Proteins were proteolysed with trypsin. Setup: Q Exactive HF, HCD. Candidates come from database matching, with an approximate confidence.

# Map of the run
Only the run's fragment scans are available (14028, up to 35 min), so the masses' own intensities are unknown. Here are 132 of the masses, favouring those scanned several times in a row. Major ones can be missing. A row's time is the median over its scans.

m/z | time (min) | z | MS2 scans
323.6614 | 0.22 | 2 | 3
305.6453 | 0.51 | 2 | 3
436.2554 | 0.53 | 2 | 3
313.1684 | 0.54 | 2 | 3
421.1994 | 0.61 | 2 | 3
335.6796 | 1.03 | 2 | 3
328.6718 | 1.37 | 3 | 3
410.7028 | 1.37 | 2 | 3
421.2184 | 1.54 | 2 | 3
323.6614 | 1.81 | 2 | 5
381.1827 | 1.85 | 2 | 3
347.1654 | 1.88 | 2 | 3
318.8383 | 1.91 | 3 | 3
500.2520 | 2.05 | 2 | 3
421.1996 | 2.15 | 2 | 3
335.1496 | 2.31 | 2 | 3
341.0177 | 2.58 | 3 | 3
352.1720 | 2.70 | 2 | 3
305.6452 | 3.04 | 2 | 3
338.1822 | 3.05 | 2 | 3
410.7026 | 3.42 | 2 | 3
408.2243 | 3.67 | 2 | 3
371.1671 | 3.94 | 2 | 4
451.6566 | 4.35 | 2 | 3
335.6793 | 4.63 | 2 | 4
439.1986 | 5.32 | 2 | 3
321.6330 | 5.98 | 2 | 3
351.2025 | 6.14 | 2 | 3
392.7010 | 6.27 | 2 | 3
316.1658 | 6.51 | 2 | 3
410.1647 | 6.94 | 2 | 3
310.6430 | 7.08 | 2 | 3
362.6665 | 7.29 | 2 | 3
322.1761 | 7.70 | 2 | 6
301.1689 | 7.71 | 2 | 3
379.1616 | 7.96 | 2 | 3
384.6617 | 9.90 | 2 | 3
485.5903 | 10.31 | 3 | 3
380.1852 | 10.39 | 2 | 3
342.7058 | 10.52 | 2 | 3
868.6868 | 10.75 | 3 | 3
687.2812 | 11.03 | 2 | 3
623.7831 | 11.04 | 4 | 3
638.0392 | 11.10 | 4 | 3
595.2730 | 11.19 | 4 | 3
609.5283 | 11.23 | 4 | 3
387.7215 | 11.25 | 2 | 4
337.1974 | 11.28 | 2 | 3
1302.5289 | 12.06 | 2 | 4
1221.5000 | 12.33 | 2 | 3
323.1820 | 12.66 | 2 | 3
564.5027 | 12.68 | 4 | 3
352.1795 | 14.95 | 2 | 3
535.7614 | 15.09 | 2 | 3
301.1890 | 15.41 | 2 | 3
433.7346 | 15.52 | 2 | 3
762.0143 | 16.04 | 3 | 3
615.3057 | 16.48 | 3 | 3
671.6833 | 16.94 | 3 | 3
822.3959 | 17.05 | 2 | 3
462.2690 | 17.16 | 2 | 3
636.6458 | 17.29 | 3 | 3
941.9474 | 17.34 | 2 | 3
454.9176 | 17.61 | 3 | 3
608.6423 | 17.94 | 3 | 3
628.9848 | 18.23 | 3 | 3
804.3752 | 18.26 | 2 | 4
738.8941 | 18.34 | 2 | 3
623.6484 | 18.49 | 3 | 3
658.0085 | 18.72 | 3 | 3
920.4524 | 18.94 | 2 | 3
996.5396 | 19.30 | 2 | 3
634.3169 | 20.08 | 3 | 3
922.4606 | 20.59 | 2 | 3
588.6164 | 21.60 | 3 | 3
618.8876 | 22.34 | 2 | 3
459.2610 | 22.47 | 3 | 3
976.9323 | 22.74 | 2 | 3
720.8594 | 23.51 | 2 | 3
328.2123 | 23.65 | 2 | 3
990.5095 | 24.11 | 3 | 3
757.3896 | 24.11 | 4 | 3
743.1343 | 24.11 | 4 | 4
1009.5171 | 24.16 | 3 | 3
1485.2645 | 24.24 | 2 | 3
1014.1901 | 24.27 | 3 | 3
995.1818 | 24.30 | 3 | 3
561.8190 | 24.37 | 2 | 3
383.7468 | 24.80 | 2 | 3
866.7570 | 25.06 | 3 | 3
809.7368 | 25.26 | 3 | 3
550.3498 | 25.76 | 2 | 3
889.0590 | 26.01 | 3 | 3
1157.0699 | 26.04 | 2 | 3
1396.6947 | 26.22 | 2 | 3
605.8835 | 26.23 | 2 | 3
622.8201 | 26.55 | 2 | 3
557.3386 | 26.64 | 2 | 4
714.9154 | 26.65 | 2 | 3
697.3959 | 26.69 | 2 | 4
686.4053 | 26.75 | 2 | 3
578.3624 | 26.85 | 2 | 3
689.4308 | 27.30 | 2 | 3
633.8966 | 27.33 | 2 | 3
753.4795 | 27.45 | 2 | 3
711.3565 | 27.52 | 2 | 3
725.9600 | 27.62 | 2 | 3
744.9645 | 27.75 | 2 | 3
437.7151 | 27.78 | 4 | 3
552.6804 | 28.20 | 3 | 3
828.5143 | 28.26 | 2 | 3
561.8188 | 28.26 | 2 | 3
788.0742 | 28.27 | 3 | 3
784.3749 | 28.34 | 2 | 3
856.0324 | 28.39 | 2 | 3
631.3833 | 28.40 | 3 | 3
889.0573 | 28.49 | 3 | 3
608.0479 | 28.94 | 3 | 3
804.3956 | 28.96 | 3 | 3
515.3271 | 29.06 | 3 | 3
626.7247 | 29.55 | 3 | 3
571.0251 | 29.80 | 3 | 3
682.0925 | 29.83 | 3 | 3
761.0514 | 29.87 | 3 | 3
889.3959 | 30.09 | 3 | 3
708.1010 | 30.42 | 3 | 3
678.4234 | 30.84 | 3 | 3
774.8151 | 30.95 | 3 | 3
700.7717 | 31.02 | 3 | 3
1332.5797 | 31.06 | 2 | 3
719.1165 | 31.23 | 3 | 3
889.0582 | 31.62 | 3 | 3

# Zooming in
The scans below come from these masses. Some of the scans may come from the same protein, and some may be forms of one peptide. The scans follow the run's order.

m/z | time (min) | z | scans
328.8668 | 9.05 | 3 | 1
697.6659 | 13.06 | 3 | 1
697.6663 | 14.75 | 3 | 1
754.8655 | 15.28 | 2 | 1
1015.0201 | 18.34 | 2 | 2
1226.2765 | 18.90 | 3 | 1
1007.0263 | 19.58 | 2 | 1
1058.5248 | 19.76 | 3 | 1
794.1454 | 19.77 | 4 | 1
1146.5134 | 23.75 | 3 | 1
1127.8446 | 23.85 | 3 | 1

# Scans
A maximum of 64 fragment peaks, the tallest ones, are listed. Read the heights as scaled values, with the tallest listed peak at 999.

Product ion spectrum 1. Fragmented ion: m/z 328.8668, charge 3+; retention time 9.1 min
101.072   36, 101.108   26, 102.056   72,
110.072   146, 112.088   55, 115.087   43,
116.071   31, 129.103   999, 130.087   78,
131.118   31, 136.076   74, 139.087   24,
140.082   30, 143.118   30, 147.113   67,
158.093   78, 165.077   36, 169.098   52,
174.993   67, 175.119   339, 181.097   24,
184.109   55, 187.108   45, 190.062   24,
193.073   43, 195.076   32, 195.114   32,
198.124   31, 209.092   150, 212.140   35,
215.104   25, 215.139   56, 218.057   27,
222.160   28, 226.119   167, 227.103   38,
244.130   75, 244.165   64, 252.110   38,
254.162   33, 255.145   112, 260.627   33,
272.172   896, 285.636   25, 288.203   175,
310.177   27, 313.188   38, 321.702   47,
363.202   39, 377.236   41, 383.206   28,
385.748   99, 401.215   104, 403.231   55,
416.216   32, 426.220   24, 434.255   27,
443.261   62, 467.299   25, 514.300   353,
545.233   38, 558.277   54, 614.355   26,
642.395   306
Marked peaks: [(175.119, "y1 +R"), (272.172, "y2 +P"), (401.215, "y3 +E"), (514.300, "y4 +I"), (642.395, "y5 +K"), (321.702, "y5²⁺"), (385.748, "y6²⁺ +K"), (443.261, "y7²⁺ +D"), (215.104, "b2 +VD"), (158.093, "y1-NH3"), (254.162, "y2-H2O"), (255.145, "y2-NH3"), (383.206, "y3-H2O"), (313.188, "y5-NH3²⁺"), (377.236, "y6-NH3²⁺"), (434.255, "y7-H2O²⁺"), (187.108, "a2"), (209.092, "internal EP-H2O"), (227.103, "internal EP"), (244.130, "internal DK"), (101.108, "K immonium"), (102.056, "E immonium"), (112.088, "R-NH3 immonium")]
Candidate sequences:
  VDKKIEPR: 99%

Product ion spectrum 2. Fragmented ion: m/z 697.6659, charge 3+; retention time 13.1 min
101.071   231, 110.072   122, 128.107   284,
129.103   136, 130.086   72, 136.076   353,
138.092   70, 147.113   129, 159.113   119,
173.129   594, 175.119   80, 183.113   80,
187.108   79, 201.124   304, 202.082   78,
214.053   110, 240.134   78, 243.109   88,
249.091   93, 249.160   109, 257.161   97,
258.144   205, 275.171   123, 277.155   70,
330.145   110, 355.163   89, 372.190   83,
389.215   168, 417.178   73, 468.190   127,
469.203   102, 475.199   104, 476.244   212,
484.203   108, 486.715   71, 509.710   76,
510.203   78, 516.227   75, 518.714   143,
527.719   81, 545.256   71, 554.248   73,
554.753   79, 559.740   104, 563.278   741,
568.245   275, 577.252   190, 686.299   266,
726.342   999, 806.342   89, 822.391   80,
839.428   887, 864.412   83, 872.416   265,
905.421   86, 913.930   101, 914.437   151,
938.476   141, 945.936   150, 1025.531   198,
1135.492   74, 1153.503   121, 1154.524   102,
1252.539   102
Marked peaks: [(147.113, "y1 +K"), (275.171, "y2 +Q"), (138.092, "y2²⁺"), (389.215, "y3 +N"), (476.244, "y4 +S"), (563.278, "y5 +S"), (726.342, "y6 +Y"), (839.428, "y7 +L"), (1025.531, "y9 +SV"), (945.936, "y16²⁺"), (201.124, "b2 +VT"), (1153.503, "b10"), (577.252, "b10²⁺"), (129.103, "y1-H2O"), (130.086, "y1-NH3"), (257.161, "y2-H2O"), (258.144, "y2-NH3"), (372.190, "y3-NH3"), (355.163, "y6-NH3²⁺"), (822.391, "y7-NH3"), (183.113, "b2-H2O"), (1135.492, "b10-H2O"), (568.245, "b10-H2O²⁺"), (173.129, "a2"), (159.113, "internal SV-CO"), (187.108, "internal SV"), (202.082, "internal SN"), (243.109, "internal NQ"), (249.160, "internal LY-CO"), (277.155, "internal LY"), (101.071, "Q immonium"), (136.076, "Y immonium")]
Candidate sequences:
  VTMSC(+57.02)K(+57.02)SSQSVLYSSNQK: 50%
  VTM(+57.02)SC(+57.02)KSSQSVLYSSNQK: 20%

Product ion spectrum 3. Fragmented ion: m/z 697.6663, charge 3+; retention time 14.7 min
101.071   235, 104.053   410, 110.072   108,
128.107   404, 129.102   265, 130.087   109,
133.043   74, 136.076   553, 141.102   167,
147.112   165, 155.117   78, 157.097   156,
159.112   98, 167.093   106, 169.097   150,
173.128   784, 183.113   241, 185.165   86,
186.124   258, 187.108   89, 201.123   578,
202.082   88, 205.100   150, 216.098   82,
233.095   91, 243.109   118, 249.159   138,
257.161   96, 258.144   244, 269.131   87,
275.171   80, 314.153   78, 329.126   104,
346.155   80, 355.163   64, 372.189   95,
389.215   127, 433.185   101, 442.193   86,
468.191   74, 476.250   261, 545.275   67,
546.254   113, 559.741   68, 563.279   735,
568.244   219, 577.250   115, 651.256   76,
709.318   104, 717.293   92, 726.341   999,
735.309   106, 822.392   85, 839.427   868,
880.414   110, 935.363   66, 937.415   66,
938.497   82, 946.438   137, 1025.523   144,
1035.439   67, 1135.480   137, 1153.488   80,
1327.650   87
Marked peaks: [(147.112, "y1 +K"), (275.171, "y2 +Q"), (389.215, "y3 +N"), (476.250, "y4 +S"), (563.279, "y5 +S"), (726.341, "y6 +Y"), (839.427, "y7 +L"), (938.497, "y8 +V"), (1025.523, "y9 +S"), (1327.650, "y12 +SSQ"), (880.414, "y15²⁺ +SC(+57.02)K(+57.02)"), (201.123, "b2 +VT"), (1153.488, "b10"), (577.250, "b10²⁺"), (129.102, "y1-H2O"), (130.087, "y1-NH3"), (257.161, "y2-H2O"), (258.144, "y2-NH3"), (372.189, "y3-NH3"), (545.275, "y5-H2O"), (546.254, "y5-NH3"), (709.318, "y6-NH3"), (355.163, "y6-NH3²⁺"), (822.392, "y7-NH3"), (937.415, "y16-NH3²⁺"), (183.113, "b2-H2O"), (314.153, "b3-H2O"), (1135.480, "b10-H2O"), (568.244, "b10-H2O²⁺"), (173.128, "a2"), (159.112, "internal SV-CO"), (169.097, "internal SV-H2O"), (187.108, "internal SV"), (202.082, "internal SN"), (205.100, "internal TM-CO"), (216.098, "internal SQ"), (233.095, "internal TM"), (243.109, "internal NQ"), (346.155, "internal C(+57.02)K(+57.02)"), (433.185, "internal SC(+57.02)K(+57.02)"), (101.071, "Q immonium"), (104.053, "M immonium"), (133.043, "C(cam) immonium"), (136.076, "Y immonium")]
Candidate sequences:
  VTMSC(+57.02)K(+57.02)SSQSVLYSSNQK: 70%

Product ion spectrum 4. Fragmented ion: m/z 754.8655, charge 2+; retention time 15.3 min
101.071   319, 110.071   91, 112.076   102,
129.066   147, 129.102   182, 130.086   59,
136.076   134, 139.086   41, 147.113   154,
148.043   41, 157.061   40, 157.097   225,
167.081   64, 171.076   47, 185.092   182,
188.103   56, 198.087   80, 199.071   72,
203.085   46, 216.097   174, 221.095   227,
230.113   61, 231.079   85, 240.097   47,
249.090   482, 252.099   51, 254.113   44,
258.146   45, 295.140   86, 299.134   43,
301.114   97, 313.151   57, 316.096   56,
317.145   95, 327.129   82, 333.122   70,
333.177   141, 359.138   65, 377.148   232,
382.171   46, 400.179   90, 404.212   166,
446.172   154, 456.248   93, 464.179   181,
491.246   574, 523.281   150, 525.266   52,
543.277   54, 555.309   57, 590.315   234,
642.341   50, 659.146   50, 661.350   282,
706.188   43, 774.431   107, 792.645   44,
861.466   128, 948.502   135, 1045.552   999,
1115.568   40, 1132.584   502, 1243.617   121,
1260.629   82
Marked peaks: [(147.113, "y1 +K"), (333.177, "y3 +GE"), (404.212, "y4 +A"), (491.246, "y5 +S"), (590.315, "y6 +V"), (661.350, "y7 +A"), (774.431, "y8 +L"), (861.466, "y9 +S"), (948.502, "y10 +S"), (1045.552, "y11 +P"), (523.281, "y11²⁺"), (1132.584, "y12 +S"), (1260.629, "y13 +Q"), (249.090, "b2 +M(+15.99)T"), (377.148, "b3 +Q"), (464.179, "b4 +S"), (129.102, "y1-H2O"), (130.086, "y1-NH3"), (258.146, "y2-H2O"), (1243.617, "y13-NH3"), (185.092, "b2-CH4SO"), (231.079, "b2-H2O"), (313.151, "b3-CH4SO"), (359.138, "b3-H2O"), (400.179, "b4-CH4SO"), (446.172, "b4-H2O"), (221.095, "a2"), (129.066, "internal AG"), (188.103, "internal QS-CO"), (198.087, "internal QS-H2O"), (216.097, "internal QS"), (230.113, "internal TQ"), (299.134, "internal TQS-H2O"), (317.145, "internal TQS"), (456.248, "internal PSSLA"), (555.309, "internal PSSLAV"), (101.071, "Q immonium")]
Candidate sequences:
  M(+15.99)TQSPSSLAVSAGEK: 99%

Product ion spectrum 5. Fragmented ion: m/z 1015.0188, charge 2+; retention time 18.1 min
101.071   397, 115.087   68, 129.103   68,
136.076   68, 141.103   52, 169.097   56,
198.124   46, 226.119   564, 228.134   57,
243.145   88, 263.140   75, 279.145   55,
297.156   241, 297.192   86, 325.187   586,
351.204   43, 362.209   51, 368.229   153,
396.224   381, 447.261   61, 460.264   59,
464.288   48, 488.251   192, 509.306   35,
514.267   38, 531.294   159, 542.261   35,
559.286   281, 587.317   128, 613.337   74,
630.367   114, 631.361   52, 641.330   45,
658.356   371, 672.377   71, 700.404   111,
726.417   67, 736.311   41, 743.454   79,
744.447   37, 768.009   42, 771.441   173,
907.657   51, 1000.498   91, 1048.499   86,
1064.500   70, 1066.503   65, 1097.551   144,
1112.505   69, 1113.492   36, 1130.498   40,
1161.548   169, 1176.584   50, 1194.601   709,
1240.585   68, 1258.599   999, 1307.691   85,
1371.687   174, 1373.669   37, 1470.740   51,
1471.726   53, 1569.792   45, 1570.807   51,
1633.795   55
Marked peaks: [(1064.500, "y8"), (1161.548, "y9 +P"), (1258.599, "y10 +P"), (1371.687, "y11 +L"), (1470.740, "y12 +V"), (169.097, "b2 +AP"), (297.156, "b3 +Q"), (396.224, "b4 +V"), (559.286, "b5 +Y"), (658.356, "b6 +V"), (771.441, "b7 +L"), (129.103, "y1-H2O"), (1000.498, "y8-CH4SO"), (1097.551, "y9-CH4SO"), (1194.601, "y10-CH4SO"), (1240.585, "y10-H2O"), (1307.691, "y11-CH4SO"), (279.145, "b3-H2O"), (542.261, "b5-NH3"), (641.330, "b6-NH3"), (141.103, "a2"), (368.229, "a4"), (531.294, "a5"), (325.187, "internal PQV"), (362.209, "internal VYV"), (488.251, "internal PQVY"), (587.317, "internal PQVYV"), (700.404, "internal PQVYVL"), (736.311, "internal PPPEEE(+57.02)"), (101.071, "Q immonium"), (136.076, "Y immonium")]
Candidate sequences:
  APQVYVLPPPEEE(+57.02)M(+15.99)TKK: 20%
  APQVYVLPPPEE(+57.02)EM(+15.99)TKK: 20%
  APQVYVLPPPE(+57.02)EEM(+15.99)TKK: 20%
  APQVYVLPPPEEEM(+15.99)TK(+57.02)K: 15%

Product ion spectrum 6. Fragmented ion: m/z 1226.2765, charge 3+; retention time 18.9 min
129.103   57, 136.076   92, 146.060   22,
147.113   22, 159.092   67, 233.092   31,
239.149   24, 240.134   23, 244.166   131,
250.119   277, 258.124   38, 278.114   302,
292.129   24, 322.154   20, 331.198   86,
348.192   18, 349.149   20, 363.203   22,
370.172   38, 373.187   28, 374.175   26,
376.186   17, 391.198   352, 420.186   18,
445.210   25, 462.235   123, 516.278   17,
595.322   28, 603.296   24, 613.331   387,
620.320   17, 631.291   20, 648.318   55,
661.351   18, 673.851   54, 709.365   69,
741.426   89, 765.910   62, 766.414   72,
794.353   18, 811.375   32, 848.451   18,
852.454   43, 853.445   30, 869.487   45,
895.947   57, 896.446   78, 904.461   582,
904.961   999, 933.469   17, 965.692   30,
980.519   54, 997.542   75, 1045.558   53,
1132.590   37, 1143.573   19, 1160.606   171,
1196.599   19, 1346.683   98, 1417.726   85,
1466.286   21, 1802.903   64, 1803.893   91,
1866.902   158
Marked peaks: [(147.113, "y1 +K"), (244.166, "y2 +P"), (331.198, "y3 +S"), (516.278, "y5 +GQ"), (613.331, "y6 +P"), (129.103, "y1-H2O"), (595.322, "y6-H2O"), (136.076, "Y immonium"), (159.092, "W immonium")]
Candidate sequences:
  ASISC(+57.02)RSSQSIVYSNGNTYLEWYLQRPGQSPK: 60%

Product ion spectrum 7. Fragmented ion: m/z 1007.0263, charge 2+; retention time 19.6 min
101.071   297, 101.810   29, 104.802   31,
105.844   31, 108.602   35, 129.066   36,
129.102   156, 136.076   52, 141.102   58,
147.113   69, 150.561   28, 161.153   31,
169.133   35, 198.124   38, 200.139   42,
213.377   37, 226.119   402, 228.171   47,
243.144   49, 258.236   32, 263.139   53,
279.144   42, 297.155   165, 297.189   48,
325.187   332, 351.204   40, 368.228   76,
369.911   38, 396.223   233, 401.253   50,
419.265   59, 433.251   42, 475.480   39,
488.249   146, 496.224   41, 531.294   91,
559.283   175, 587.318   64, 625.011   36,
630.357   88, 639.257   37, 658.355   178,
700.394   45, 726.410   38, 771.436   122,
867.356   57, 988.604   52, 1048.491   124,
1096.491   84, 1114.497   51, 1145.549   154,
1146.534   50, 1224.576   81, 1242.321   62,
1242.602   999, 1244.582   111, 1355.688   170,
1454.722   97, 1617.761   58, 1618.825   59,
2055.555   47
Marked peaks: [(147.113, "y1 +K"), (1048.491, "y8"), (1145.549, "y9 +P"), (1242.602, "y10 +P"), (1355.688, "y11 +L"), (297.155, "b3 +APQ"), (396.223, "b4 +V"), (559.283, "b5 +Y"), (658.355, "b6 +V"), (771.436, "b7 +L"), (129.102, "y1-H2O"), (279.144, "b3-H2O"), (141.102, "a2"), (368.228, "a4"), (531.294, "a5"), (630.357, "a6"), (198.124, "internal PQ-CO"), (226.119, "internal PQ"), (263.139, "internal VY"), (325.187, "internal PQV"), (488.249, "internal PQVY"), (587.318, "internal PQVYV"), (639.257, "internal PPEEE(+57.02)"), (101.071, "Q immonium"), (136.076, "Y immonium")]
Candidate sequences:
  APQVYVLPPPEEE(+57.02)MTKK: 15%
  APQVYVLPPPEE(+57.02)EMTKK: 15%
  APQVYVLPPPE(+57.02)EEMTKK: 15%
  APQVYVLPPPEEEM(+57.02)TKK: 15%

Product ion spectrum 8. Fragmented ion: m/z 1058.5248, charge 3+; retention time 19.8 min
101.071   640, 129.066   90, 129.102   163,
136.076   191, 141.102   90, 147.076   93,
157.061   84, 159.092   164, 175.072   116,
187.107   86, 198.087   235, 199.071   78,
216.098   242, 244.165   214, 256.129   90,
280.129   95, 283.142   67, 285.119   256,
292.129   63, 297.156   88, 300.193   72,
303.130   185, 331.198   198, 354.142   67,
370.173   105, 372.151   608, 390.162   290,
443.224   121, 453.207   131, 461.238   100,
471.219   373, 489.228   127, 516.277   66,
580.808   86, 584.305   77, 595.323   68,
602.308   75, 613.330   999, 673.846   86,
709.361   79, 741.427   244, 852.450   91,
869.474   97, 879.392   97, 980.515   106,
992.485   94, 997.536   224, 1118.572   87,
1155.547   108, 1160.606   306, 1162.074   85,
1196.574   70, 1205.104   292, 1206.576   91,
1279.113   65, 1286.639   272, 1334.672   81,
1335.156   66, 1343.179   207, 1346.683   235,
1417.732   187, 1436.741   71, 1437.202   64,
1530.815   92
Marked peaks: [(244.165, "y2 +PK"), (331.198, "y3 +S"), (516.277, "y5 +GQ"), (613.330, "y6 +P"), (741.427, "y7 +K"), (869.474, "y8 +Q"), (997.536, "y9 +Q"), (1160.606, "y10 +Y"), (580.808, "y10²⁺"), (1346.683, "y11 +W"), (673.846, "y11²⁺"), (1417.732, "y12 +A"), (709.361, "y12²⁺"), (1530.815, "y13 +L"), (1205.104, "y20²⁺"), (1286.639, "y21²⁺ +Y"), (1343.179, "y22²⁺ +L"), (175.072, "b2 +SS"), (303.130, "b3 +Q"), (390.162, "b4 +S"), (489.228, "b5 +V"), (602.308, "b6 +L"), (129.102, "y1-H2O"), (595.323, "y6-H2O"), (852.450, "y8-NH3"), (980.515, "y9-NH3"), (1196.574, "y20-NH3²⁺"), (1334.672, "y22-NH3²⁺"), (157.061, "b2-H2O"), (285.119, "b3-H2O"), (372.151, "b4-H2O"), (471.219, "b5-H2O"), (584.305, "b6-H2O"), (147.076, "a2"), (461.238, "a5"), (187.107, "internal SV"), (198.087, "internal SQ-H2O"), (216.098, "internal SQ"), (283.142, "internal PGQ"), (292.129, "internal YQ"), (300.193, "internal SVL"), (370.173, "internal PGQS"), (101.071, "Q immonium"), (136.076, "Y immonium"), (159.092, "W immonium")]
Candidate sequences:
  SSQSVLYSSNQK(+57.02)NYLAWYQQKPGQSPK: 65%

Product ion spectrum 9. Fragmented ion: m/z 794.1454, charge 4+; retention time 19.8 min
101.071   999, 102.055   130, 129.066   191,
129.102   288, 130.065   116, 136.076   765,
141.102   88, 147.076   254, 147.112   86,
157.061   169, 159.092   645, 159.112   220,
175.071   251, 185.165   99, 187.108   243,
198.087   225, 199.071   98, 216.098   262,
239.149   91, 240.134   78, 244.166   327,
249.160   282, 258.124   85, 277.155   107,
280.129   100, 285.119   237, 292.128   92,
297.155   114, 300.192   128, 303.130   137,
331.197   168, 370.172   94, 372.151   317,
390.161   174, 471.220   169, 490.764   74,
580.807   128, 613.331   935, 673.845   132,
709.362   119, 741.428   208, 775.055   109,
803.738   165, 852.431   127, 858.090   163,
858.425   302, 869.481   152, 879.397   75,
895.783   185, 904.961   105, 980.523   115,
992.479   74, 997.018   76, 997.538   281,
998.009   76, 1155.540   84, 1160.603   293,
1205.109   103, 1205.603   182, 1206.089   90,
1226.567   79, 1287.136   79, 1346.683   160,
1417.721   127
Marked peaks: [(147.112, "y1 +K"), (244.166, "y2 +P"), (331.197, "y3 +S"), (613.331, "y6 +PGQ"), (741.428, "y7 +K"), (869.481, "y8 +Q"), (997.538, "y9 +Q"), (1160.603, "y10 +Y"), (580.807, "y10²⁺"), (1346.683, "y11 +W"), (673.845, "y11²⁺"), (1417.721, "y12 +A"), (709.362, "y12²⁺"), (997.018, "y16²⁺"), (1205.109, "y20²⁺"), (803.738, "y20³⁺"), (858.090, "y21³⁺ +Y"), (895.783, "y22³⁺ +L"), (175.071, "b2 +SS"), (303.130, "b3 +Q"), (390.161, "b4 +S"), (129.102, "y1-H2O"), (980.523, "y9-NH3"), (490.764, "y9-NH3²⁺"), (157.061, "b2-H2O"), (285.119, "b3-H2O"), (372.151, "b4-H2O"), (471.220, "b5-H2O"), (147.076, "a2"), (159.112, "internal SV-CO"), (187.108, "internal SV"), (198.087, "internal SQ-H2O"), (216.098, "internal SQ"), (249.160, "internal LY-CO"), (258.124, "internal AW"), (277.155, "internal LY"), (292.128, "internal YQ"), (300.192, "internal SVL"), (370.172, "internal PGQS"), (101.071, "Q immonium"), (136.076, "Y immonium"), (159.092, "W immonium"), (858.425, "y21³⁺+i"), (1205.603, "y20²⁺+i")]
Candidate sequences:
  SSQSVLYSSNQK(+57.02)NYLAWYQQKPGQSPK: 70%

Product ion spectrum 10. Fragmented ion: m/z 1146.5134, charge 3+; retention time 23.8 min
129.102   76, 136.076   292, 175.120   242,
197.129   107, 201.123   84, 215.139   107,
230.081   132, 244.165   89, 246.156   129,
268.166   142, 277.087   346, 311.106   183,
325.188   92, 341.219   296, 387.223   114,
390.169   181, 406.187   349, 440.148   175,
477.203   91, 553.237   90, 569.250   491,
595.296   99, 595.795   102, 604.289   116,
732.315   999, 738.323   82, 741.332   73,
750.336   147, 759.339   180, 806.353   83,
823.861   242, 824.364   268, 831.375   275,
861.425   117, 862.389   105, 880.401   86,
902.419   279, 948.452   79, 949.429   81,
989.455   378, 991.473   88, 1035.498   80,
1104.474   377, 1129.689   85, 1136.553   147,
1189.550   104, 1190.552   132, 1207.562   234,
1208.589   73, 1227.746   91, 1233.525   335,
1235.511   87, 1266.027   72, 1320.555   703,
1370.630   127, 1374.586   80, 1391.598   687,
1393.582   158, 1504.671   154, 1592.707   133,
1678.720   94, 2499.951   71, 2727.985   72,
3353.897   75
Marked peaks: [(175.120, "y1 +R"), (246.156, "y2 +A"), (406.187, "y3 +C(+57.02)"), (569.250, "y4 +Y"), (732.315, "y5 +Y"), (831.375, "y6 +V"), (902.419, "y7 +A"), (989.455, "y8 +S"), (1104.474, "y9 +D"), (1233.525, "y10 +E"), (1320.555, "y11 +S"), (387.223, "b4"), (861.425, "b8"), (948.452, "b9 +S"), (1035.498, "b10 +S"), (1136.553, "b11 +T"), (1207.562, "b12 +A"), (604.289, "b12²⁺"), (1370.630, "b13 +Y"), (759.339, "y13-NH3²⁺"), (268.166, "b3-H2O"), (1189.550, "b12-H2O"), (1190.552, "b12-NH3"), (595.296, "b12-H2O²⁺"), (197.129, "internal TL-H2O"), (201.123, "internal LS"), (215.139, "internal TL"), (136.076, "Y immonium"), (595.795, "b12-H2O²⁺+i")]
Candidate sequences:
  ATLTSDK(+57.02)SSSTAYMDLSSLTSEDSAVYYC(+57.02)AR: 40%
  ATLTSD(+57.02)KSSSTAYMDLSSLTSEDSAVYYC(+57.02)AR: 30%

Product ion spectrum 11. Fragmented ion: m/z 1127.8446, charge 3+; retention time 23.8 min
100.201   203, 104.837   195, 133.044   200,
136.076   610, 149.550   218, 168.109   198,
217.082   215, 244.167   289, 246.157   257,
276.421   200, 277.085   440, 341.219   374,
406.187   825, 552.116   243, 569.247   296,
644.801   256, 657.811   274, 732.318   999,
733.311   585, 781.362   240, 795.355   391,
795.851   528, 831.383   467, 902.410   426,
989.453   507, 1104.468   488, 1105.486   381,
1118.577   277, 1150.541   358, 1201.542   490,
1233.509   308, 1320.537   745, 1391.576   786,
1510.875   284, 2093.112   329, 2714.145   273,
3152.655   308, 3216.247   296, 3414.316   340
Marked peaks: [(246.157, "y2 +AR"), (406.187, "y3 +C(+57.02)"), (569.247, "y4 +Y"), (732.318, "y5 +Y"), (831.383, "y6 +V"), (902.410, "y7 +A"), (989.453, "y8 +S"), (1104.468, "y9 +D"), (1233.509, "y10 +E"), (1320.537, "y11 +S"), (1150.541, "b12"), (217.082, "internal SE"), (133.044, "C(cam) immonium"), (136.076, "Y immonium")]
Candidate sequences:
  ATLTSDKSSSTAYMDLSSLTSEDSAVYYC(+57.02)AR picked at isotope +1: 75%
  ATLTVDTSSSSAYM(+15.99)QLSSLTSEDSAVYYC(+57.02)AR picked at isotope +1: 10%

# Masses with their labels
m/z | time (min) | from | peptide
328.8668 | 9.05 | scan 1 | VDKKIEPR
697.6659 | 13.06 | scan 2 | VTMSC(+57.02)K(+57.02)SSQSVLYSSNQK (uncertain)
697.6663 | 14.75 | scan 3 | VTMSC(+57.02)K(+57.02)SSQSVLYSSNQK (uncertain)
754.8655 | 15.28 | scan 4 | M(+15.99)TQSPSSLAVSAGEK
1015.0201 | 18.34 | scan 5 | APQVYVLPPPEEE(+57.02)M(+15.99)TKK (only a guess)
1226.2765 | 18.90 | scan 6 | ASISC(+57.02)RSSQSIVYSNGNTYLEWYLQRPGQSPK (uncertain)
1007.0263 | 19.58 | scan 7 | APQVYVLPPPEEE(+57.02)MTKK (only a guess)
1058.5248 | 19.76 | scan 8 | SSQSVLYSSNQK(+57.02)NYLAWYQQKPGQSPK (uncertain)
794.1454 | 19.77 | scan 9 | SSQSVLYSSNQK(+57.02)NYLAWYQQKPGQSPK (uncertain)
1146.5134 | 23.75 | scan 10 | ATLTSDK(+57.02)SSSTAYMDLSSLTSEDSAVYYC(+57.02)AR (only a guess)
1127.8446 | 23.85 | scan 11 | ATLTSDKSSSTAYMDLSSLTSEDSAVYYC(+57.02)AR picked at isotope +1 (uncertain)